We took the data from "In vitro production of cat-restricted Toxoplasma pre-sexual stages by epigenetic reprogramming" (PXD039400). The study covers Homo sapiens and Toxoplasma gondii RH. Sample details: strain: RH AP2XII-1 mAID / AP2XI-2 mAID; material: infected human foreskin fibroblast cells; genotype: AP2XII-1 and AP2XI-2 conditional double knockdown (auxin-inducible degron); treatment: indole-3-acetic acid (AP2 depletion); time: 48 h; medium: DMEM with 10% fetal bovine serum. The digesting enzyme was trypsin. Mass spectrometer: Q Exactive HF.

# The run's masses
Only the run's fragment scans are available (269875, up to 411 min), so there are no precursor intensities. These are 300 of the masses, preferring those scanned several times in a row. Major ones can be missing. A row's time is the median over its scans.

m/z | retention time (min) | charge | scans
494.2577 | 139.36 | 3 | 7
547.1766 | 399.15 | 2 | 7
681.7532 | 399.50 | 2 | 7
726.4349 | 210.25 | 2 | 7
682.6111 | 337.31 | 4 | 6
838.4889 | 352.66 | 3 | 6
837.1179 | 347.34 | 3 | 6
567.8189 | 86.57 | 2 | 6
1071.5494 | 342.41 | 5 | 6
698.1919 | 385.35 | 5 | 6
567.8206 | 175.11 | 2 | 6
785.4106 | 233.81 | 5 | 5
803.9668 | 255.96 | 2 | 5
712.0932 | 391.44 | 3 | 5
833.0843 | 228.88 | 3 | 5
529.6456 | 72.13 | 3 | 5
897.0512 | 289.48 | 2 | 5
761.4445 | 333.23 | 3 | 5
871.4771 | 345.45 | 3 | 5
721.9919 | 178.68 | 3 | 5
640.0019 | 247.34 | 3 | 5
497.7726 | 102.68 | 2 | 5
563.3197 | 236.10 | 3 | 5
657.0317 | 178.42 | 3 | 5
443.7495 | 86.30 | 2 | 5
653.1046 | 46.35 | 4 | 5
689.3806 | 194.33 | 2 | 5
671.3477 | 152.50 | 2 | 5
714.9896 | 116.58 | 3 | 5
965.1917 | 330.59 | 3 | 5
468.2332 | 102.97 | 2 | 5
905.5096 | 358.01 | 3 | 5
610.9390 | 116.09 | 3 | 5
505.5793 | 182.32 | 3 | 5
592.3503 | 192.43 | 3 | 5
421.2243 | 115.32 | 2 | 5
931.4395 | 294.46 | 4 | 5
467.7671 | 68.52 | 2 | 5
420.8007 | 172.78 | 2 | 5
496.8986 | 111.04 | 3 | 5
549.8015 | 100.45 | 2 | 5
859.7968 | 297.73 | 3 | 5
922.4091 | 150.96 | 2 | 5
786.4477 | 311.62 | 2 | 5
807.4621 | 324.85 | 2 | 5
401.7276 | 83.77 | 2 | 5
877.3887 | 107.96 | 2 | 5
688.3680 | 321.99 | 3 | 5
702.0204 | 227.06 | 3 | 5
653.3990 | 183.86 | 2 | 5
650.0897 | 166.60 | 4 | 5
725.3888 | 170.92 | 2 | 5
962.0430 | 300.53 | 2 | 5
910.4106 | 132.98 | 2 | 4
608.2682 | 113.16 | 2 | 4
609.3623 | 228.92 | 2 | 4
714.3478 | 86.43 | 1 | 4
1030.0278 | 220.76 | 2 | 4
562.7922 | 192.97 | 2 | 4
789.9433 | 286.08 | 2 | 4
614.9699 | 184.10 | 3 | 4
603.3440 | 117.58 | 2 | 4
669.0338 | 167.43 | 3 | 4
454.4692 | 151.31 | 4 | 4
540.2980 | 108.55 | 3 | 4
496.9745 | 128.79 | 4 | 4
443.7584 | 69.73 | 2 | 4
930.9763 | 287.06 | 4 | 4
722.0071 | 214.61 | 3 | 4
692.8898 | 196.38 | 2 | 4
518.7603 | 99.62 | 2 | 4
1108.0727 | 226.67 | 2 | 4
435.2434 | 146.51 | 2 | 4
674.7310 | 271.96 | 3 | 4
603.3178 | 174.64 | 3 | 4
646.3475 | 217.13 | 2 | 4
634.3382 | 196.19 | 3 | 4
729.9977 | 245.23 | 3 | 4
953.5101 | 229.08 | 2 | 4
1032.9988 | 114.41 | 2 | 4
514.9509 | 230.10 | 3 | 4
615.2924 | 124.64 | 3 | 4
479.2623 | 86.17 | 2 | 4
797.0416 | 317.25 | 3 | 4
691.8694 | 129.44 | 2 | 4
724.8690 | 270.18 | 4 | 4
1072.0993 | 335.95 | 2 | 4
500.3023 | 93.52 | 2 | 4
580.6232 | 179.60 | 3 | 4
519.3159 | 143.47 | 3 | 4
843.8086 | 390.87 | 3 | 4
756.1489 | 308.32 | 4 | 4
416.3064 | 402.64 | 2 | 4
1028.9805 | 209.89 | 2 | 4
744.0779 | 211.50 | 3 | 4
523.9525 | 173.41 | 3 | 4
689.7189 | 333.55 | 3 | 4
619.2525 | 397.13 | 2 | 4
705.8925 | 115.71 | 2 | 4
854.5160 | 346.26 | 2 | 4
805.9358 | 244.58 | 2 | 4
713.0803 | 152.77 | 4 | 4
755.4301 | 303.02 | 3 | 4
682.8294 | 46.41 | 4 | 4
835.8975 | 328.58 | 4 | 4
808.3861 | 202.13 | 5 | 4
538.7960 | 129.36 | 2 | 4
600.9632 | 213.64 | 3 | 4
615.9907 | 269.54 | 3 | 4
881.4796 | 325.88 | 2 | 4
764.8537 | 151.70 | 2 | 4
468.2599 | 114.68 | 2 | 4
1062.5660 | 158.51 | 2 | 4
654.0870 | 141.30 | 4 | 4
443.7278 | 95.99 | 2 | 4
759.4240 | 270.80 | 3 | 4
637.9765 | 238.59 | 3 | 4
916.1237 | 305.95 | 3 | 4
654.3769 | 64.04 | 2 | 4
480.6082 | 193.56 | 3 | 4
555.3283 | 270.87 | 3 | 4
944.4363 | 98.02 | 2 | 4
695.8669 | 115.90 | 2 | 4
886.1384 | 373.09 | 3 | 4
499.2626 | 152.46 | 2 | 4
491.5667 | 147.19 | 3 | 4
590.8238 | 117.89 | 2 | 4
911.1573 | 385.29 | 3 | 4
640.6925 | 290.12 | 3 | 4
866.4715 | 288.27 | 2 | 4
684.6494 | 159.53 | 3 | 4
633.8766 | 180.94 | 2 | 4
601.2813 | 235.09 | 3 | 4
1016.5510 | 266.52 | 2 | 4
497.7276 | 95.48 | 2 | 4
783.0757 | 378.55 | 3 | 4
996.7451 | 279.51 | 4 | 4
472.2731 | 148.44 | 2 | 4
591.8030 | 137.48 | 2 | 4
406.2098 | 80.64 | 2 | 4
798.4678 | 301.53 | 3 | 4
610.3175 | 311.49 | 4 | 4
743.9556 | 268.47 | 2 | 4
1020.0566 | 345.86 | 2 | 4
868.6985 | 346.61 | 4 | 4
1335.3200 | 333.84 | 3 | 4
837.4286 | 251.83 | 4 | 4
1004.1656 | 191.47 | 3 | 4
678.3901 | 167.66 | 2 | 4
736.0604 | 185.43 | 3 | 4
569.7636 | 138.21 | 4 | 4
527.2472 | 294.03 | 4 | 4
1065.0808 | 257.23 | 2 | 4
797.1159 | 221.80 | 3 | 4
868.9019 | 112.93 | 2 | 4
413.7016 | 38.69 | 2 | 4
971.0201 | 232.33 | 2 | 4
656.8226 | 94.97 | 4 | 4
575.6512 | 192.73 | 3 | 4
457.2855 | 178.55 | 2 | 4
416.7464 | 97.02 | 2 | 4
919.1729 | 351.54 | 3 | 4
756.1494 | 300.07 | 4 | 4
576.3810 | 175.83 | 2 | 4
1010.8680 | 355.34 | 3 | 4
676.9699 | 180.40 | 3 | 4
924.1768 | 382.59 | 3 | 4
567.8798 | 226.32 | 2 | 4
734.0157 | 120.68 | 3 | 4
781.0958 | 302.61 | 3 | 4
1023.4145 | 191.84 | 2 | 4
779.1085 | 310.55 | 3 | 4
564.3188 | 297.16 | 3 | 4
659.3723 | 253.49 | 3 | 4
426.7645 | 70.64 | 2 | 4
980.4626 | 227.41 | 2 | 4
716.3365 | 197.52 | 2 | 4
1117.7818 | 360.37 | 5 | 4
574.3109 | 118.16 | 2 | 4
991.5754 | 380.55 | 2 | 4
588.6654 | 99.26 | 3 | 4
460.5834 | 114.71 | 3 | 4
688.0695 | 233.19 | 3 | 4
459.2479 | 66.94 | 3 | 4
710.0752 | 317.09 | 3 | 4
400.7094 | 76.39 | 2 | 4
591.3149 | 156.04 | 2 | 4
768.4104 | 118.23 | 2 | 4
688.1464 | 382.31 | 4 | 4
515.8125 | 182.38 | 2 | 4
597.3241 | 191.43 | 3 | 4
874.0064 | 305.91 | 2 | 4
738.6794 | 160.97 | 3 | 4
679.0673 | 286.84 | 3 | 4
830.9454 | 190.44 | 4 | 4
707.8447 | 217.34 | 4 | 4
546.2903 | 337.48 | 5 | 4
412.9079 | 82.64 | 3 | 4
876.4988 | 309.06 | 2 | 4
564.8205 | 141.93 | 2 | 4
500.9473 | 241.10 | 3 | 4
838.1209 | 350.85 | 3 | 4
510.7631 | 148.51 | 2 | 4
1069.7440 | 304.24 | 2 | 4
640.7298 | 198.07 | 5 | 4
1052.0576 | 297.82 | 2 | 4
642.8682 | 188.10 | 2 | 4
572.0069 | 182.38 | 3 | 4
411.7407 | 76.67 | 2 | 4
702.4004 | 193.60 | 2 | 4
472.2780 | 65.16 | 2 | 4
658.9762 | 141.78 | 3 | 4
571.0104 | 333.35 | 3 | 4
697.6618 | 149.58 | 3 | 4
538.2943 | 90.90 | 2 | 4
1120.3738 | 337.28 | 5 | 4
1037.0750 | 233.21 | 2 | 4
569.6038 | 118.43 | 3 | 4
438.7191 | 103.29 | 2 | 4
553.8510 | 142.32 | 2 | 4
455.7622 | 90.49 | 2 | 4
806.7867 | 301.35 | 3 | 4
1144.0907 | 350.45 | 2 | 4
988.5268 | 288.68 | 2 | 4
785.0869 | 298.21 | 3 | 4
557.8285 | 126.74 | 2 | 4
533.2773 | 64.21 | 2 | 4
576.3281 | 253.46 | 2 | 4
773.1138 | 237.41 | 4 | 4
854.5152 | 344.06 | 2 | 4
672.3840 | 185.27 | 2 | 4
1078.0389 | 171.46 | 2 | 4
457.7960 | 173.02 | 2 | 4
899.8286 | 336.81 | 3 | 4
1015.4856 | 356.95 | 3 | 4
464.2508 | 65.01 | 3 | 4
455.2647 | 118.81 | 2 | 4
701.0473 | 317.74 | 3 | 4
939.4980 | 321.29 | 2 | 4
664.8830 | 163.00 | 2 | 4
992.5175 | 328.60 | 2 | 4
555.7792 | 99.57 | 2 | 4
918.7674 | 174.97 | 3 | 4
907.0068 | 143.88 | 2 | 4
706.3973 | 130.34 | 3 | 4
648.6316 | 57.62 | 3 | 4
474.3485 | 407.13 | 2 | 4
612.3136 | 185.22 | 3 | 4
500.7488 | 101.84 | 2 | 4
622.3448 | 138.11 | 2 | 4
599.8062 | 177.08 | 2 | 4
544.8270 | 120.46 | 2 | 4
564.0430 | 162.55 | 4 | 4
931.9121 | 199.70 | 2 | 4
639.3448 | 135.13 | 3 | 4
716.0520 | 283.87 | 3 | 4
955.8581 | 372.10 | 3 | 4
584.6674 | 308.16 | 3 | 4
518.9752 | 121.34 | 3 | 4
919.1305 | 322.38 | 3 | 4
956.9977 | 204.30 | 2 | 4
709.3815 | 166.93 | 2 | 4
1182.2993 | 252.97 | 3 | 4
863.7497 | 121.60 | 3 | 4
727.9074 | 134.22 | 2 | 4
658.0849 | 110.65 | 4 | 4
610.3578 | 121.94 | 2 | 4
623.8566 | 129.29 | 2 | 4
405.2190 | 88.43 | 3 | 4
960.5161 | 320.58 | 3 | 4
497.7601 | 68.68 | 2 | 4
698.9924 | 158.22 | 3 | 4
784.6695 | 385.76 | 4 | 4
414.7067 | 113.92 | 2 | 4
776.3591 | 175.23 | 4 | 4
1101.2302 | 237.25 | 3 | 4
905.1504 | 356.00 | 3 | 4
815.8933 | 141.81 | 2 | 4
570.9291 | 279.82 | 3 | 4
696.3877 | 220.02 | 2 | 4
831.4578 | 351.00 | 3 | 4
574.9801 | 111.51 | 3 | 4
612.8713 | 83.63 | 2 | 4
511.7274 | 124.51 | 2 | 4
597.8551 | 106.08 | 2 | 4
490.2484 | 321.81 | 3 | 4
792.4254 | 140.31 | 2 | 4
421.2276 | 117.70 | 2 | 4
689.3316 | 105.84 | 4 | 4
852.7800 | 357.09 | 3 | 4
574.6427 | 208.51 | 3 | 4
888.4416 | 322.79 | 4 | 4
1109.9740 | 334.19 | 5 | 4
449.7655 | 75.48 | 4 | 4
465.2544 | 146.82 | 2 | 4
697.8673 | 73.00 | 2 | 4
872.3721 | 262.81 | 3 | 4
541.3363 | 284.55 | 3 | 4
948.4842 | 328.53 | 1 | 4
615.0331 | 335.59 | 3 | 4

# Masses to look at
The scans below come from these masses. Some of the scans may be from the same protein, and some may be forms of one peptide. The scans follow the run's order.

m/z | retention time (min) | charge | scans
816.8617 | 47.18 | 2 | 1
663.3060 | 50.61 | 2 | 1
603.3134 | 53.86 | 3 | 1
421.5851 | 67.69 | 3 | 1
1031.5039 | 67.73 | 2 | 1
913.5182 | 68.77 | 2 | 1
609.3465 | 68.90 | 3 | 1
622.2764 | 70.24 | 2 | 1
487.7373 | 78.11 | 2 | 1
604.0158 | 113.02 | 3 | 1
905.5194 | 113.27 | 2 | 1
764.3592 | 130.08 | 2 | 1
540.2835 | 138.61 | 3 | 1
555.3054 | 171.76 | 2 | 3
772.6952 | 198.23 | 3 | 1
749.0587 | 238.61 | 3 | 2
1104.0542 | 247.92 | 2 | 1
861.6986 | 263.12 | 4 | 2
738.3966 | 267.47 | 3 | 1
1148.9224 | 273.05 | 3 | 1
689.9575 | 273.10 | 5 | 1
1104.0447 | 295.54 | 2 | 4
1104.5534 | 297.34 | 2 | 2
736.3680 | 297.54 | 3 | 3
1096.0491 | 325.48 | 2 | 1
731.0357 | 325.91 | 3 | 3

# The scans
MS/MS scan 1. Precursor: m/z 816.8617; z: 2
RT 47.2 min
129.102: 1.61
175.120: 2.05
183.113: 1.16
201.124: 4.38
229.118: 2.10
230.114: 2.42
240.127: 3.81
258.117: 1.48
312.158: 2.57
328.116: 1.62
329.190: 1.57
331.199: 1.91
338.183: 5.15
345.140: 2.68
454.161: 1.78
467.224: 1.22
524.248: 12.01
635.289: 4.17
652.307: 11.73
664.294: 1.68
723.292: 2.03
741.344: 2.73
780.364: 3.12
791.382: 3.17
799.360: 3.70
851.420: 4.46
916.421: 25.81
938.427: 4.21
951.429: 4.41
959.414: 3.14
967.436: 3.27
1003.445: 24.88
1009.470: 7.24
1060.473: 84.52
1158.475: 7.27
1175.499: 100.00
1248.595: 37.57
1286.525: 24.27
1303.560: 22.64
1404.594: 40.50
Sequence: EVTQDGSTYQGEYR (99%)
Peak identities:
1175.499 y10
1060.473 y9
1404.594 y12
916.421 y7
1003.445 y8
1286.525 y11-NH3
1303.560 y11
524.248 y4
652.307 y5
1158.475 y10-NH3
338.183 y2
201.124 a2
345.140 int. TQD
312.158 b3-H2O
230.114 int. TQ
229.118 b2
175.120 y1
467.224 y3

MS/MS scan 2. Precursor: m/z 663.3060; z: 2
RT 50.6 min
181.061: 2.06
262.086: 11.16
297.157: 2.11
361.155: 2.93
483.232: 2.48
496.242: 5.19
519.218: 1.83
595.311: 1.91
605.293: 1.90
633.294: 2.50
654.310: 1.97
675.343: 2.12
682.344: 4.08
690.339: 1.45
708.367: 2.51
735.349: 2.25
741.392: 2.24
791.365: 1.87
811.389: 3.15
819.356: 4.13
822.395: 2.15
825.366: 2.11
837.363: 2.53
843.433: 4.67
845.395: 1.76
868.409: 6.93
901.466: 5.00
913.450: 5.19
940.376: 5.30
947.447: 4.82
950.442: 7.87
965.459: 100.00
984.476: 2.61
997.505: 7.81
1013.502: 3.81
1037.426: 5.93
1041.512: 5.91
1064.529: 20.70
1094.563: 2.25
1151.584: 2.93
Sequence: NM[Oxidation]VPGESVYGEK (99%)
Peak identities:
965.459 y9
1064.529 y10
262.086 b2
868.409 y8
496.242 y4
947.447 y9-H2O
682.344 y6
811.389 y7
361.155 b3
633.294 int. PGESVY
483.232 y9++
297.157 b3-CH4SO
595.311 y5

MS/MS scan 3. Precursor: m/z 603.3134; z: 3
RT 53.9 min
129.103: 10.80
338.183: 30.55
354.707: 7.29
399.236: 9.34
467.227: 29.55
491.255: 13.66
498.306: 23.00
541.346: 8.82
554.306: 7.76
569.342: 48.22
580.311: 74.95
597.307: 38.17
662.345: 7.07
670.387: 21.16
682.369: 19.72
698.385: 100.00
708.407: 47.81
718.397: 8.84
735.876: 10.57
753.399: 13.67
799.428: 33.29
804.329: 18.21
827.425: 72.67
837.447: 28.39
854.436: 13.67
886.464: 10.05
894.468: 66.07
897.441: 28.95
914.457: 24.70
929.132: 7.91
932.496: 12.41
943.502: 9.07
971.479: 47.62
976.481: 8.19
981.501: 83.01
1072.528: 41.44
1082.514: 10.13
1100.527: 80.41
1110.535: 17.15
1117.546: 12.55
Sequence: RLEVAEESGEKIEYR (99%)
Peak identities:
698.385 b6
981.501 y8
1100.527 b10
580.311 y4
827.425 b7
894.468 y7
569.342 b5
708.407 y5
971.479 b9
1072.528 a10
597.307 precursor-H2O+++
799.428 a7
338.183 y2
467.227 y3
897.441 b8-NH3
837.447 y6
914.457 b8
498.306 b4
670.387 a6
1110.535 y9
491.255 y8++
735.876 b13++
1082.514 b10-H2O
886.464 a8
399.236 b3
541.346 a5
354.707 y5++
662.345 b12-H2O++

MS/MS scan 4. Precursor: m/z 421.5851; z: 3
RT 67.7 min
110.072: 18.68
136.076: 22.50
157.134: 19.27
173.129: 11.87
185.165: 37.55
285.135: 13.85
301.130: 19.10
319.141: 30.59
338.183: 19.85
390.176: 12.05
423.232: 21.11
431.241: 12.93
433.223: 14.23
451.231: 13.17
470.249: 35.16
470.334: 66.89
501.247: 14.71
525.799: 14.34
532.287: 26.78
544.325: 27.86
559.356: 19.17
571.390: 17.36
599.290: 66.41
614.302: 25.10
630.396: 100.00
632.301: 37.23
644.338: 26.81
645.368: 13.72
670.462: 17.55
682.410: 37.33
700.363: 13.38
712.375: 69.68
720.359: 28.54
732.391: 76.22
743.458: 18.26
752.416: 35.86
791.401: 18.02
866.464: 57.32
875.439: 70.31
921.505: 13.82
Sequence: IVALNAHHFLK (90%)
Peak identities:
866.464 y7
185.165 a2
752.416 y6
544.325 y4
110.072 immonium H
525.799 y9++
Probable co-eluting peptide: ALAEYLEHASR, 3+, precursor 420.55. Ions: y4 470.249, y5 599.290, y6 712.375, y7 875.439

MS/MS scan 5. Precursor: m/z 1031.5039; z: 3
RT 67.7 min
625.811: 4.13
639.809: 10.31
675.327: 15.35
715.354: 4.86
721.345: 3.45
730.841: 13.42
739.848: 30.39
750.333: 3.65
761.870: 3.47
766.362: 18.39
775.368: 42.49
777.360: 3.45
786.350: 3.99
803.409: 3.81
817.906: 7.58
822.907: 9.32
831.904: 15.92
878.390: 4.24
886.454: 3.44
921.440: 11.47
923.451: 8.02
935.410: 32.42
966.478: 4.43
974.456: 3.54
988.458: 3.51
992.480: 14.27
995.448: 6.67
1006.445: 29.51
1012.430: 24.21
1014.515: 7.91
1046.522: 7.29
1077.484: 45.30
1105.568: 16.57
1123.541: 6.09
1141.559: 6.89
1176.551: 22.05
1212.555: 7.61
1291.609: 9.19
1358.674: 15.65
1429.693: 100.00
Sequence: EANDKPQLSTGHAEALPGVVAAGGAQDSSDAK as its M+1 isotope (90%)
Peak identities:
1429.693 y16
1077.484 y12
775.368 b15++
935.410 y10
739.848 b14++
1006.445 y11
1176.551 y13
766.362 b15-H2O++
831.904 b16++
675.327 b13++
730.841 b14-H2O++
639.809 b12++
822.907 b16-H2O++
1141.559 b11
1123.541 b11-H2O
715.354 y16++
878.390 y9
750.333 y7

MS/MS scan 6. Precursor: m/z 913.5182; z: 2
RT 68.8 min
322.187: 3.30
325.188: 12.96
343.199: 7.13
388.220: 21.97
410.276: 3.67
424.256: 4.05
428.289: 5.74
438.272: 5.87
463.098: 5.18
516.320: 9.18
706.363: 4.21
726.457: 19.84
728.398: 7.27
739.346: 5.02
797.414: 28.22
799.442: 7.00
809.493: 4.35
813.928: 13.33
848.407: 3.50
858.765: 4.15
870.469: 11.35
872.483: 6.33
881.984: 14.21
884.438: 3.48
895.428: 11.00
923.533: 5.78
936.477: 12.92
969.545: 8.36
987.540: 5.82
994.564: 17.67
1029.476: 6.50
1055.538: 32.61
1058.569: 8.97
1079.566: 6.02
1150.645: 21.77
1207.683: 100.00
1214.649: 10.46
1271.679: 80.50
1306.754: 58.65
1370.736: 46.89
Sequence: LGATIVGGVANM[Oxidation]PIKPGSK (99%)
Peak identities:
1207.683 y13-CH4SO
1271.679 y13
1306.754 y14-CH4SO
1370.736 y14
388.220 y4
726.457 y7
994.564 y10-CH4SO
325.188 b4-H2O
1214.649 y12
516.320 y5
1058.569 y10
343.199 b4
438.272 b5-H2O
987.540 y9
923.533 y9-CH4SO
809.493 y8-CH4SO

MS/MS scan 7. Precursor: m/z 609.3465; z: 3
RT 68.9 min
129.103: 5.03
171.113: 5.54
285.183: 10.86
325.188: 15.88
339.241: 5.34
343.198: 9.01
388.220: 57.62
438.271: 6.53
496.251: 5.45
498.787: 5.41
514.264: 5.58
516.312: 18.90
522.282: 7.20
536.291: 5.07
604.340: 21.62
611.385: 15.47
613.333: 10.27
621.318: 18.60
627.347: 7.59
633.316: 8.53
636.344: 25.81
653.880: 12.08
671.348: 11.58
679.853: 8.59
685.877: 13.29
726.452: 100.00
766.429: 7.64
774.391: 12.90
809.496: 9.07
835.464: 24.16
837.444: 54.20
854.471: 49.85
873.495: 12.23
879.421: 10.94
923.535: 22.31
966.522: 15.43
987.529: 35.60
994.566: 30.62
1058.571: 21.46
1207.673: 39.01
Same neutral mass as scan 6, in a different charge state and at about the same time. The peaks in common include scan 6's b4, y4, y5, y7, y9 and y10.
Sequence: LGATIVGGVANM[Oxidation]PIKPGSK (99%)
Peak identities:
726.452 y7
388.220 y4
987.529 y9
994.566 y10-CH4SO
636.344 y13++
923.535 y9-CH4SO
604.340 y13-CH4SO++
1058.571 y10
516.312 y5
325.188 b4-H2O
611.385 y6-H2O
685.877 y14++
873.495 y8
653.880 y14-CH4SO++
343.198 b4
438.271 b5-H2O
171.113 b2
339.241 int. PIK
129.103 y1-H2O

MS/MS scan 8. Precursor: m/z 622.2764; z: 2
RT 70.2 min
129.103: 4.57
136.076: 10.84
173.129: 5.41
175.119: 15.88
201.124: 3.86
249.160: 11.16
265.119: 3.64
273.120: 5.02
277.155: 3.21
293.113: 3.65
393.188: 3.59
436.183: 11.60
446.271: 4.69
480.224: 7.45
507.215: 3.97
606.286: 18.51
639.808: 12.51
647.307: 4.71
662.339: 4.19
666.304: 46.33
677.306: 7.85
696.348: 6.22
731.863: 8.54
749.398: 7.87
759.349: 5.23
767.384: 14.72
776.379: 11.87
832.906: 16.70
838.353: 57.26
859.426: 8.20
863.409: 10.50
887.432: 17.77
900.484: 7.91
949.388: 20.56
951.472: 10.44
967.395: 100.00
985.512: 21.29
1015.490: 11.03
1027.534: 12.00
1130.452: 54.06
Sequence: IYEGDWSMSR (99%)
Peak identities:
967.395 y8
838.353 y7
1130.452 y9
666.304 y5
949.388 y8-H2O
175.119 y1
249.160 a2
136.076 immonium Y
480.224 y4
293.113 int. YE
265.119 int. YE-CO
393.188 y3
277.155 b2

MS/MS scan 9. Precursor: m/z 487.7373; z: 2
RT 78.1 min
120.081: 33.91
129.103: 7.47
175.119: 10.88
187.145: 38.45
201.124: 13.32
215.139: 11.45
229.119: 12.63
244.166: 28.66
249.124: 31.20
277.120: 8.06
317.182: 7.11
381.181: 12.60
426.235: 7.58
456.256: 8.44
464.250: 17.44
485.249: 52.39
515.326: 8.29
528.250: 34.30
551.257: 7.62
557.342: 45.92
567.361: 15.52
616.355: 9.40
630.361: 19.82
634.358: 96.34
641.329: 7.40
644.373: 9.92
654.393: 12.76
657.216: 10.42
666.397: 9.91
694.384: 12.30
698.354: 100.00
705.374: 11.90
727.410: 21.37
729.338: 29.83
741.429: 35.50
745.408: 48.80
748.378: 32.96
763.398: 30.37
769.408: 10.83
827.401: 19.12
Sequence: FEGIFM[Oxidation]SK (99%)
Peak identities:
698.354 y6
634.358 y6-CH4SO
528.250 y4
120.081 immonium F
249.124 a2
763.398 y7-CH4SO
827.401 y7
464.250 y4-CH4SO
381.181 y3
277.120 b2
129.103 y1-H2O
641.329 y5
317.182 y3-CH4SO

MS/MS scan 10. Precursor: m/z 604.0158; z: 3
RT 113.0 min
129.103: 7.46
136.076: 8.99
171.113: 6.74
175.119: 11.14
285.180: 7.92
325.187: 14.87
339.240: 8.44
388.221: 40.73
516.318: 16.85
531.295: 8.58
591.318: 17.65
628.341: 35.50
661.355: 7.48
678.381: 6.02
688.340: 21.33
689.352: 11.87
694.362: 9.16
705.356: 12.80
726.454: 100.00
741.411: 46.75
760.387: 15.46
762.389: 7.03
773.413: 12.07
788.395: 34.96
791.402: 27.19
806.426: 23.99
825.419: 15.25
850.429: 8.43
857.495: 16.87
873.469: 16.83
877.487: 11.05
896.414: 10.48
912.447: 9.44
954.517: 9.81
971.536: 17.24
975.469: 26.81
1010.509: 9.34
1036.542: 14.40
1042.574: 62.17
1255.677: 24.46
Against scan 7, the neutral mass is about 15.99 Da lighter. The peaks in common include that scan's b2, y4, y5 and y7. Shifted by that mass, divided by the ion's charge: scan 7's y8 to 857.495, y9 to 971.536, y10 to 1042.574, y13++ to 628.341.
Sequence: LGATIVGGVANMPIKPGSK (90%)
Peak identities:
726.454 y7
1042.574 y10
388.221 y4
628.341 y13++
1255.677 y13
591.318 y12-NH3++
971.536 y9
857.495 y8
516.318 y5
325.187 b4-H2O
954.517 y9-NH3
339.240 int. PIK
129.103 y1-H2O
171.113 b2

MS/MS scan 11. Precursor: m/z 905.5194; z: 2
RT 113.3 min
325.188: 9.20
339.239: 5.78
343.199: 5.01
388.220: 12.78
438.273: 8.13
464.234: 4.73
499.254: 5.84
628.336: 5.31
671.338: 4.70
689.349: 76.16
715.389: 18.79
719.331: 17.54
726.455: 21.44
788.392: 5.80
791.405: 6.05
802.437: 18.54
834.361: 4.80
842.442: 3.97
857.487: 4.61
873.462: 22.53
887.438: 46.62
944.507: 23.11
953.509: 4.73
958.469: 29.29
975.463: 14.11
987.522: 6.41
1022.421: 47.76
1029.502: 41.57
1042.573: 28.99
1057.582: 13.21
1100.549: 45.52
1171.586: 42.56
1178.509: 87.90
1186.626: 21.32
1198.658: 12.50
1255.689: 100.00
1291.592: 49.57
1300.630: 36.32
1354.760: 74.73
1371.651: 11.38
Same neutral mass as scan 10, in a different charge state and at about the same time. Shared peaks include that scan's y4, y7, y8, y10, y13 and y13++.
Sequence: LGATIVGGVANMPIKPGSK (90%)
Peak identities:
1255.689 y13
1354.760 y14
1042.573 y10
726.455 y7
388.220 y4
1198.658 y12
325.188 b4-H2O
438.273 b5-H2O
339.239 int. PIK
628.336 y13++
343.199 b4
953.509 y9-H2O
857.487 y8
Probable co-eluting peptide: TASGTVIGVGMDSLGDDGR, 2+, precursor 904.43. Ions: y7 719.331, y8 834.361, y10 1022.421, y12 1178.509, y13 1291.592

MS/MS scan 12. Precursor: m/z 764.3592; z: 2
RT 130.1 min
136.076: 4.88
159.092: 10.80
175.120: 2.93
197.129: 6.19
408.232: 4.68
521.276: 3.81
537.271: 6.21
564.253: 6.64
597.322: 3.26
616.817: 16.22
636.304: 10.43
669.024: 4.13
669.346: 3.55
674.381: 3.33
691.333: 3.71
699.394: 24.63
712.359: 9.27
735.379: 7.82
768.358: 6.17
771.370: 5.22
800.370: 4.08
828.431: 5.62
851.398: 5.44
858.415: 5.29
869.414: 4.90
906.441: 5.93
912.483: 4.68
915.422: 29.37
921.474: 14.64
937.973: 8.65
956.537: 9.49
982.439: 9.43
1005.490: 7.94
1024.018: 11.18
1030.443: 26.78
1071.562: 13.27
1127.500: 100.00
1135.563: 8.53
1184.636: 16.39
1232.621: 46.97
Sequence: LTWPDGSAYEGGFK (99%)
Peak identities:
1127.500 y11
915.422 y9
1030.443 y10
159.092 immonium W
564.253 y11++
537.271 y5
197.129 b2-H2O
858.415 y8
771.370 y7
136.076 immonium Y
408.232 y4
Probable co-eluting peptide: VPVPDVSVVDLTC[Carbamidomethyl]K, 2+, precursor 764.41. Ions: y4 521.276, y5 636.304, y8 921.474, y10 1135.563, y11 1232.621

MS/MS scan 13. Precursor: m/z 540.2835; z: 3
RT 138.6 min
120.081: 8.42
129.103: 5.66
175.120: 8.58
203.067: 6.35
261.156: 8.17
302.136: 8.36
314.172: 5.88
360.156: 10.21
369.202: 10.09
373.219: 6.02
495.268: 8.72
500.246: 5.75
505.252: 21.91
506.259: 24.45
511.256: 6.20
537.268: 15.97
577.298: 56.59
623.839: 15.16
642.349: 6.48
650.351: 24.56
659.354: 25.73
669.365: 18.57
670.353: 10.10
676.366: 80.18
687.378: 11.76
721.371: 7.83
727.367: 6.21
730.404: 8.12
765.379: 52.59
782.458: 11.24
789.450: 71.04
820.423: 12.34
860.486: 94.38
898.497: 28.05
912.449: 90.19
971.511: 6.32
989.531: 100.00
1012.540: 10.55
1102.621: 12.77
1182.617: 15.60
Sequence: SDVAGSLEALVAHGHR (99%)
Peak identities:
989.531 y9
860.486 y8
676.366 y6
789.450 y7
577.298 y5
659.354 y13++
650.351 y13-H2O++
506.259 y4
623.839 y12++
1102.621 y10
369.202 y3
495.268 y9++
175.120 y1
302.136 b3
203.067 b2
971.511 y9-H2O
314.172 int. LEA

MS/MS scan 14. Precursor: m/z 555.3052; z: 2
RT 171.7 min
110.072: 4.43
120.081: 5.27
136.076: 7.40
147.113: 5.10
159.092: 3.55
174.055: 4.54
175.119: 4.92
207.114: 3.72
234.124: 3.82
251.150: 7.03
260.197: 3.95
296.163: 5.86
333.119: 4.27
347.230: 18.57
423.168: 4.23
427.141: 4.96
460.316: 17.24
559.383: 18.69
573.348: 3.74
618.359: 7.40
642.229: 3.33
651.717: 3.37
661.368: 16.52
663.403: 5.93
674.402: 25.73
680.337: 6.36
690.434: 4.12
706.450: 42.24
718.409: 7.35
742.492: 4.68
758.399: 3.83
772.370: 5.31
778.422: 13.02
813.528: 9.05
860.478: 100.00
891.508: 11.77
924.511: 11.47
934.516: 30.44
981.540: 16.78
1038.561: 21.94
Sequence: AGGW[Dioxidation]FVISIK (90%)
Peak identities:
706.450 y6
1038.561 y9
559.383 y5
347.230 y3
460.316 y4
981.540 y8
924.511 y7
120.081 immonium F
147.113 y1
333.119 int. GGW[Dioxidation]
423.168 int. GW[Dioxidation]F
260.197 y2
159.092 immonium W

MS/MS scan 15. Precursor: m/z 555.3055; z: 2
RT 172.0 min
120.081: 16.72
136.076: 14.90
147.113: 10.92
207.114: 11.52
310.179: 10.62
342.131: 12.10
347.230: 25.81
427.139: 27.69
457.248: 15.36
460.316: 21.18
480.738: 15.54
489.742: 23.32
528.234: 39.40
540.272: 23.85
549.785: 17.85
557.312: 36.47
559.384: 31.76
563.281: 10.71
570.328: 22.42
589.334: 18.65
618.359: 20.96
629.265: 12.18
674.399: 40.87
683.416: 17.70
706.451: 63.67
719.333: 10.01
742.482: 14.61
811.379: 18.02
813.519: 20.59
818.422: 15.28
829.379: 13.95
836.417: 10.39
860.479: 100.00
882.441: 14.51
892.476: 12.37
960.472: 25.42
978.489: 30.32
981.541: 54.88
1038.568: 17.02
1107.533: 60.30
Same precursor as scan 14 and at about the same time. Recurring here: scan 14's y1, y3, y4, y5, y6, y8 and y9.
Sequence: AGGW[Dioxidation]FVISIK (90%)
Peak identities:
706.451 y6
981.541 y8
559.384 y5
347.230 y3
460.316 y4
1038.568 y9
120.081 immonium F
147.113 y1

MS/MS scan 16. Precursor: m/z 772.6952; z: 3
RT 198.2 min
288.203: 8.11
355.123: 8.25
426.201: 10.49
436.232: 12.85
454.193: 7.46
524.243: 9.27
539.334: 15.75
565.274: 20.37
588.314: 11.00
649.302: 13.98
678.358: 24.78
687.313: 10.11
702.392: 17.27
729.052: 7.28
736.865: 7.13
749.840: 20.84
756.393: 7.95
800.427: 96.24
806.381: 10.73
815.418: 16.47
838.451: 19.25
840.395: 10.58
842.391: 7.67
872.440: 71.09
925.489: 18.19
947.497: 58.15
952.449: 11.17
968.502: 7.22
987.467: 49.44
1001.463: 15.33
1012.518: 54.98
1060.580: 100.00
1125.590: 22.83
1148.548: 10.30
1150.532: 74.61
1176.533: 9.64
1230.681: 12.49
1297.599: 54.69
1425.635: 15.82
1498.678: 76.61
Sequence: not identified

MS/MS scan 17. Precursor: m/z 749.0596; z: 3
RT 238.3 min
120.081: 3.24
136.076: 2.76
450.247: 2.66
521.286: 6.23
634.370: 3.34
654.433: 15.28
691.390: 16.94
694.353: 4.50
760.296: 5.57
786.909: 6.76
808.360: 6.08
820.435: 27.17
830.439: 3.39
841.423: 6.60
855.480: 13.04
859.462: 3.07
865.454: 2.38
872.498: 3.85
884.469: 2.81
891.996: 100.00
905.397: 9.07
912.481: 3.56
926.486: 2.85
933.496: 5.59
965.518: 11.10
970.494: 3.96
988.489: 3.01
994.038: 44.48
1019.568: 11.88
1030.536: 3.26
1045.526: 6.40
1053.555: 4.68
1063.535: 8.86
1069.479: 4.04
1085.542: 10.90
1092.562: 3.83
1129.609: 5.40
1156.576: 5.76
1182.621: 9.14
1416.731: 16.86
Sequence: EEGFPIRPHYFW[Dioxidation]PLLVGR (90%)
Peak identities:
891.996 y14++
994.038 y16++
1416.731 y11
654.433 y6
855.480 y7-NH3
1019.568 y8
965.518 y15++
1182.621 y9
1063.535 b9
1045.526 b9-H2O
872.498 y7
120.081 immonium F
926.486 b8
136.076 immonium Y

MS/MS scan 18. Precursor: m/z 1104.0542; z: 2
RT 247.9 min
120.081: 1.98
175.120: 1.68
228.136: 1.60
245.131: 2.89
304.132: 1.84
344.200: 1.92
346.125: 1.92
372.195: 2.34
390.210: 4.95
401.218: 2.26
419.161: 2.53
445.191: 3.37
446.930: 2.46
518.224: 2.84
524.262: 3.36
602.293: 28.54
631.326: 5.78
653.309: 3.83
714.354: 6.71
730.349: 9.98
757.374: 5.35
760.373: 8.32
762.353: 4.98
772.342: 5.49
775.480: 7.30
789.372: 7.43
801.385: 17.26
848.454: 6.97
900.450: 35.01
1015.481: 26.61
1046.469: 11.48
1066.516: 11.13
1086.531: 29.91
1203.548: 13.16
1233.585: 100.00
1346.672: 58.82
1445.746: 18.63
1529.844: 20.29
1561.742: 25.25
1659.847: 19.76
Sequence: MLVGM[Oxidation]VDVIFADVAQPDQSR (99%)
Peak identities:
1233.585 y11
1346.672 y12
900.450 y8
1086.531 y10
602.293 y5
1015.481 y9
1659.847 y15
1445.746 y13
801.385 y7
730.349 y6
762.353 b7
390.210 y3
245.131 b2
419.161 int. GM[Oxidation]VD
372.195 y3-H2O
401.218 b4
120.081 immonium F
344.200 b3
304.132 int. VGM[Oxidation]
175.120 y1

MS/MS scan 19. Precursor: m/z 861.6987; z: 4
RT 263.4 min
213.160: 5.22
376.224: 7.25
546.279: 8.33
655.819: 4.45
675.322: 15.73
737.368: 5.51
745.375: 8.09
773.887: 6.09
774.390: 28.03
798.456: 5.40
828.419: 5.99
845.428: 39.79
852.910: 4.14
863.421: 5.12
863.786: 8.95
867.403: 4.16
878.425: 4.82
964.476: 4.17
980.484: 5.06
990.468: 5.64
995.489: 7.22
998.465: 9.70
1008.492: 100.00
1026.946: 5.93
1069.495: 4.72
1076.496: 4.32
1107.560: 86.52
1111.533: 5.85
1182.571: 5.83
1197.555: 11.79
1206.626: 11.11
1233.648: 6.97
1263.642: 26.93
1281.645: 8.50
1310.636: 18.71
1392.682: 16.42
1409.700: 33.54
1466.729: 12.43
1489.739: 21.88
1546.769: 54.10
Sequence: VLYLGAANGTTVSHVSDIVGPEGVVYAVEFSHR (90%)
Peak identities:
1008.492 y8
1107.560 y9
1546.769 y14
845.428 y7
774.390 y6
1263.642 y11
1489.739 y13
1392.682 y12
675.322 y5
1206.626 y10
546.279 y4
745.375 y13++
376.224 b3
773.887 y14++
213.160 b2

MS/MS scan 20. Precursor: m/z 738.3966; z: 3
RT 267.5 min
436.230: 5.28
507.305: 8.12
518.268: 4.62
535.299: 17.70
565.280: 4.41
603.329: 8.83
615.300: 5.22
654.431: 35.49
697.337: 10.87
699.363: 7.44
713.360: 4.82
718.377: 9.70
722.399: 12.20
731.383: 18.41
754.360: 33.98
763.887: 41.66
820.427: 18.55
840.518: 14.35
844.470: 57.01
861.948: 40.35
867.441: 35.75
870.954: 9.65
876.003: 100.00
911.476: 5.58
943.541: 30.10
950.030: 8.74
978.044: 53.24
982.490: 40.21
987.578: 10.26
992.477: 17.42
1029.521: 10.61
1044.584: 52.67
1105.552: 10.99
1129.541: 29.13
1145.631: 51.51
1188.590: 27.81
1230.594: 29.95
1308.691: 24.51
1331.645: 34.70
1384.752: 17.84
Against scan 17, this peptide measures about 31.99 Da lighter. Recurring here: scan 17's y6. Moved by the same mass, divided by the ion's charge: that scan's y7 to 840.518, y8 to 987.578, y11 to 1384.752, y14++ to 876.003, y16++ to 978.044.
Sequence: EEGFPIRPHYFWPLLVGR (90%)
Peak identities:
876.003 y14++
978.044 y16++
654.431 y6
1384.752 y11
840.518 y7
987.578 y8

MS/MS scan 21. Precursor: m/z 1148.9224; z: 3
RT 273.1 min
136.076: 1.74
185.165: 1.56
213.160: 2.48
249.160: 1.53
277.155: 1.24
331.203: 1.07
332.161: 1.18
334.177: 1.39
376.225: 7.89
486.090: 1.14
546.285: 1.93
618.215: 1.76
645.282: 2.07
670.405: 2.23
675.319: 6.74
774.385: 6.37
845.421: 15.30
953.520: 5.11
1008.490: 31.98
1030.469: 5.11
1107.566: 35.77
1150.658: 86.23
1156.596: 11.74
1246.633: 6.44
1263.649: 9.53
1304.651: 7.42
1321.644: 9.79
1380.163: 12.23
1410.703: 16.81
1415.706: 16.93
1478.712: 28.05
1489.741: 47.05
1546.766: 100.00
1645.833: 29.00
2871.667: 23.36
Against scan 19, this peptide measures about 0.98 Da heavier. Shared peaks include scan 19's y5, y6, y7, y8, y9, y11, y13 and y14.
Sequence: VLYLGAAN[Deamidated]GTTVSHVSDIVGPEGVVYAVEFSHR (90%)
Peak identities:
1546.766 y14
1489.741 y13
1107.566 y9
1008.490 y8
1645.833 y15
1478.712 y29++
845.421 y7
1321.644 y25++
1263.649 y11
376.225 b3
675.319 y5
1246.633 y11-NH3
774.385 y6
213.160 b2
670.405 b7-H2O
546.285 y4
136.076 immonium Y
185.165 a2
249.160 int. LY-CO
334.177 int. YLG
277.155 int. LY

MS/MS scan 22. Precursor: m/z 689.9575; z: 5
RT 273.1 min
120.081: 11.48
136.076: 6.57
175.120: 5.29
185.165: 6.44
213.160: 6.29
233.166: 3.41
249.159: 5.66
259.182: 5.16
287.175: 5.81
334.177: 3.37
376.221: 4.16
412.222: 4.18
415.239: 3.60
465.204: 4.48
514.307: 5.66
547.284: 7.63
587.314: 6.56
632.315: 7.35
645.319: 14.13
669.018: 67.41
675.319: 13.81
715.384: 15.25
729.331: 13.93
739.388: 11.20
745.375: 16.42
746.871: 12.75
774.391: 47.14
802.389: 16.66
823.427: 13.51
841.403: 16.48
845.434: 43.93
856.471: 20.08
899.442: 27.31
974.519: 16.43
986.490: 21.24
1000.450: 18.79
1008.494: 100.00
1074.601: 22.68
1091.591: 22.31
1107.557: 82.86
Sequence: VLYLGAAN[Deamidated]GTTVSHVSDIVGPEGVVYAVEFSHR as its M+1 isotope (85%) / VLYLGAANGTTVSHVSDIVGPEGVVYAVEFSHR as its M+2 isotope (5%)
A deamidated peptide is hard to tell from a heavier isotope of the unmodified one.
Peak identities for the leading candidate:
1008.494 y8
1107.557 y9
774.391 y6
845.434 y7
745.375 y13++
675.319 y5
823.427 y15++
120.081 immonium F
632.315 y11++
136.076 immonium Y
185.165 a2
213.160 b2
175.120 y1
376.221 b3
334.177 int. YLG

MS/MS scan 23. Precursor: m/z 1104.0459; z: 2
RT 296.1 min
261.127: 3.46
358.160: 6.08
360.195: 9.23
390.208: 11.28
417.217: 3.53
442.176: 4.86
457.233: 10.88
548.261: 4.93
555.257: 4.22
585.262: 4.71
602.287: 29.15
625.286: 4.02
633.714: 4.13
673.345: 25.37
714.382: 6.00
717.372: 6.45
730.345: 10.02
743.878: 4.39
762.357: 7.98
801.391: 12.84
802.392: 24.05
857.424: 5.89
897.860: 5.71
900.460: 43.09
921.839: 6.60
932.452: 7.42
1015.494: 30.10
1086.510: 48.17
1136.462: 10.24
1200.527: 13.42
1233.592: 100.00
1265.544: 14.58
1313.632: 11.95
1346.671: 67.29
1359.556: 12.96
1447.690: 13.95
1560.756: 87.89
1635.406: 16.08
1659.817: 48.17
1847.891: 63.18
The same precursor as scan 18, but 48 min later. A modification may sit on another residue here, which would move the fragments between the two sites. Recurring here: that scan's y6, y7, y8, y9, y10, y11, y12 and y15.
Sequence: M[Oxidation]LVGMVDVIFADVAQPDQSR (99%)
Peak identities:
1233.592 y11
1560.756 y14
1346.671 y12
1847.891 y17
1086.510 y10
1659.817 y15
900.460 y8
1015.494 y9
602.287 y5
801.391 y7
390.208 y3
730.345 y6
360.195 b3
762.357 b7
548.261 b5
585.262 y5-NH3
417.217 b4
261.127 b2
Probable co-eluting peptide: DIEVLFLLEAM[Oxidation]DEPC[Carbamidomethyl]IQR, 2+, precursor 1104.04. Ions: b3 358.160, b4 457.233, y5 673.345, y6 802.392

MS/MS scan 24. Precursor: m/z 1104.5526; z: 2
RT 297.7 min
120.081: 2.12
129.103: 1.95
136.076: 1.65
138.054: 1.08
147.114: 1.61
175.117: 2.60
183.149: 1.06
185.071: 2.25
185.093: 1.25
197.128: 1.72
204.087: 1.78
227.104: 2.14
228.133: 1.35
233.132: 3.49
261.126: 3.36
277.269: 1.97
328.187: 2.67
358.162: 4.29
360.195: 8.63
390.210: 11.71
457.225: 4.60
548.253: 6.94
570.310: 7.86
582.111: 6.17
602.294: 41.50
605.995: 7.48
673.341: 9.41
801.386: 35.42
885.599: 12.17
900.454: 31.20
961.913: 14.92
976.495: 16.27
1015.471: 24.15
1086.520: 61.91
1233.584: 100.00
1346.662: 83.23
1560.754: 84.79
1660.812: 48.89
Sequence: M[Oxidation]LVGMVDVIFADVAQPDQSR as its M+1 isotope (98%)
Peak identities:
1233.584 y11
1560.754 y14
1346.662 y12
1086.520 y10
602.294 y5
801.386 y7
900.454 y8
1015.471 y9
390.210 y3
360.195 b3
548.253 b5
233.132 a2
261.126 b2
328.187 int. DVI
175.117 y1
120.081 immonium F
197.128 b2-CH4SO

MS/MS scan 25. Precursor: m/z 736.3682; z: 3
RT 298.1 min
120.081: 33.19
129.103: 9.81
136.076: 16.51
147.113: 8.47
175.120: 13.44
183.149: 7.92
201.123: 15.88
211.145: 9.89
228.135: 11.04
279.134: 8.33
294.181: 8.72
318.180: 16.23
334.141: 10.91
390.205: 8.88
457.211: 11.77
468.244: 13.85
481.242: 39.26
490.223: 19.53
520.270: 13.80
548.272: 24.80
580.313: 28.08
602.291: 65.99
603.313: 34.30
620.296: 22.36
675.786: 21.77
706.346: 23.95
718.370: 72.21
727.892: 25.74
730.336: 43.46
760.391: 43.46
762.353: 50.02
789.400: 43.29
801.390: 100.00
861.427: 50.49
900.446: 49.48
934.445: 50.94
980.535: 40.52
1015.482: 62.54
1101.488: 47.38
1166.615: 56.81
Sequence: M[Oxidation]LVGMVDVIFADVAQPDQSR (45%) / MLVGM[Oxidation]VDVIFADVAQPDQSR (45%)
These differ only in where the modification sits.
Peak identities for the leading candidate:
801.390 y7
602.291 y5
1015.482 y9
861.427 b8
762.353 b7
900.446 y8
730.336 y6
120.081 immonium F
175.120 y1
334.141 int. FAD
390.205 y3

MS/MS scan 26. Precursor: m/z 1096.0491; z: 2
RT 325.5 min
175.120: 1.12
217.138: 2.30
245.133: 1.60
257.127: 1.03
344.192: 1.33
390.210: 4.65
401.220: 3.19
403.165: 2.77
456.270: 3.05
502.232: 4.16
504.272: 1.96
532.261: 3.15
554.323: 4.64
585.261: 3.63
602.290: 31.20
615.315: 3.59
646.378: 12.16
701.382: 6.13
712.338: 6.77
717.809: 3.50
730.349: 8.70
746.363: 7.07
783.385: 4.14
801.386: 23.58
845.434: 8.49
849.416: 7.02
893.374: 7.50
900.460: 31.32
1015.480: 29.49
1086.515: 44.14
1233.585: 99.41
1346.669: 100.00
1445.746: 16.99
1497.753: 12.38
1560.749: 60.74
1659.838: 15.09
Relative to scan 23, the neutral mass is about 15.99 Da lighter. The peaks in common include scan 23's y7, y8, y9, y10, y11, y12, y14 and y15. Moved by the same mass: that scan's b2 to 245.133, b4 to 401.220, b5 to 532.261, b7 to 746.363.
Sequence: MLVGMVDVIFADVAQPDQSR (99%)
Peak identities:
1346.669 y12
1233.585 y11
1560.749 y14
1086.515 y10
900.460 y8
602.290 y5
1015.480 y9
801.386 y7
1445.746 y13
1659.838 y15
730.349 y6
845.434 b8
746.363 b7
712.338 y6-H2O
390.210 y3
783.385 y7-H2O
585.261 y5-NH3
401.220 b4
532.261 b5
403.165 int. GMVD
217.138 a2
245.133 b2
175.120 y1

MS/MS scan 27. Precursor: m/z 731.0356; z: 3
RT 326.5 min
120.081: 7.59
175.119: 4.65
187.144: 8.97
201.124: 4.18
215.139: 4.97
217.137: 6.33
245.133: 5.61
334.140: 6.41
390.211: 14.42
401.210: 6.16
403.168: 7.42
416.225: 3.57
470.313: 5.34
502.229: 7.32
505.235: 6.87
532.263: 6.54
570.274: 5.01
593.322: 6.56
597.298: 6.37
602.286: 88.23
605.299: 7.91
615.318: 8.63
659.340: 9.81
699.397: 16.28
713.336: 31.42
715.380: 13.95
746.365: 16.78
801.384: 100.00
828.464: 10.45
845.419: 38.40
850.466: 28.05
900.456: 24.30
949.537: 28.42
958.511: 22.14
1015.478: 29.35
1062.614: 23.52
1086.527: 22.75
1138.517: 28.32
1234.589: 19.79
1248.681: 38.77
Same neutral mass as scan 26, at another charge. Shared peaks include that scan's b8, y1, y3, y5, y7, y8, y9 and y10.
Sequence: MLVGMVDVIFADVAQPDQSR (99%)
Peak identities:
801.384 y7
602.286 y5
845.419 b8
1015.478 y9
900.456 y8
1086.527 y10
958.511 b9
746.365 b7
390.211 y3
120.081 immonium F
403.168 int. GMVD
505.235 y4
532.263 b5
334.140 int. FAD
217.137 a2
245.133 b2
175.119 y1

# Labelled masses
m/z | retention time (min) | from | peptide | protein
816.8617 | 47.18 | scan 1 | EVTQDGSTYQGEYR | MORN repeat-containing protein (B6KP13)
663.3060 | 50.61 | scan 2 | NM[Oxidation]VPGESVYGEK | rRNA 2'-O-methyltransferase fibrillarin (B6K8L1)
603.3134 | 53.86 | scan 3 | RLEVAEESGEKIEYR | rRNA 2'-O-methyltransferase fibrillarin (B6K8L1)
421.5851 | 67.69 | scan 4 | IVALNAHHFLK | rRNA 2'-O-methyltransferase fibrillarin (B6K8L1)
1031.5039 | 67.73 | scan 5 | EANDKPQLSTGHAEALPGVVAAGGAQDSSDAK as its M+1 isotope | MORN repeat-containing protein (B6KP13)
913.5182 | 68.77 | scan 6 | LGATIVGGVANM[Oxidation]PIKPGSK | rRNA 2'-O-methyltransferase fibrillarin (B6K8L1)
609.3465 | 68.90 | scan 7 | LGATIVGGVANM[Oxidation]PIKPGSK | rRNA 2'-O-methyltransferase fibrillarin (B6K8L1)
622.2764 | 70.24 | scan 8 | IYEGDWSMSR | MORN repeat-containing protein (B6KP13)
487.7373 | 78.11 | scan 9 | FEGIFM[Oxidation]SK | rRNA 2'-O-methyltransferase fibrillarin (B6K8L1)
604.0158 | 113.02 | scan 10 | LGATIVGGVANMPIKPGSK | rRNA 2'-O-methyltransferase fibrillarin (B6K8L1)
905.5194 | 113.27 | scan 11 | LGATIVGGVANMPIKPGSK | rRNA 2'-O-methyltransferase fibrillarin (B6K8L1)
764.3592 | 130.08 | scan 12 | LTWPDGSAYEGGFK | MORN repeat-containing protein (B6KP13)
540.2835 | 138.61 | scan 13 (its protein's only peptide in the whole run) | SDVAGSLEALVAHGHR | GDP-fucose transporter 1, putative (B9QP49) (rests on one peptide)
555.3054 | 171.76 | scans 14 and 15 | AGGW[Dioxidation]FVISIK | rRNA 2'-O-methyltransferase fibrillarin (B6K8L1)
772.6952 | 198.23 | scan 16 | no label | -
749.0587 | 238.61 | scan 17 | EEGFPIRPHYFW[Dioxidation]PLLVGR | LRPPRC
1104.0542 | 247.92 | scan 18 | MLVGM[Oxidation]VDVIFADVAQPDQSR | rRNA 2'-O-methyltransferase fibrillarin (B6K8L1)
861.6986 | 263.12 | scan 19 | VLYLGAANGTTVSHVSDIVGPEGVVYAVEFSHR | rRNA 2'-O-methyltransferase fibrillarin (B6K8L1)
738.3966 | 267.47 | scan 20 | EEGFPIRPHYFWPLLVGR | LRPPRC
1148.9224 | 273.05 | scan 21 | VLYLGAAN[Deamidated]GTTVSHVSDIVGPEGVVYAVEFSHR | rRNA 2'-O-methyltransferase fibrillarin (B6K8L1)
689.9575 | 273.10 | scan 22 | VLYLGAAN[Deamidated]GTTVSHVSDIVGPEGVVYAVEFSHR as its M+1 isotope | rRNA 2'-O-methyltransferase fibrillarin (B6K8L1)
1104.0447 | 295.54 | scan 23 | M[Oxidation]LVGMVDVIFADVAQPDQSR | rRNA 2'-O-methyltransferase fibrillarin (B6K8L1)
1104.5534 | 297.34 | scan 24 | M[Oxidation]LVGMVDVIFADVAQPDQSR as its M+1 isotope | rRNA 2'-O-methyltransferase fibrillarin (B6K8L1)
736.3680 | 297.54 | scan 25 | M[Oxidation]LVGMVDVIFADVAQPDQSR (site uncertain) | rRNA 2'-O-methyltransferase fibrillarin (B6K8L1)
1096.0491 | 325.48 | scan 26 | MLVGMVDVIFADVAQPDQSR | rRNA 2'-O-methyltransferase fibrillarin (B6K8L1)
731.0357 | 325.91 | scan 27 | MLVGMVDVIFADVAQPDQSR | rRNA 2'-O-methyltransferase fibrillarin (B6K8L1)

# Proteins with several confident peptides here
- Scans 1, 5, 8 and 12: 4 peptides of MORN repeat-containing protein (BN1205_040360, B6KP13, Toxoplasma gondii). These scans cover residues 22-53, 203-216, 256-265 and 295-308 of its 366 residues.
- Scans 2, 3, 4, 6, 7, 9, 10, 11, 14, 15, 18, 19, 21, 22, 23, 24, 25, 26 and 27: 8 peptides of rRNA 2'-O-methyltransferase fibrillarin (BN1205_095540, B6K8L1, Toxoplasma gondii). These scans cover residues 76-83, 93-119, 128-179 and 209-249 of its 304 residues.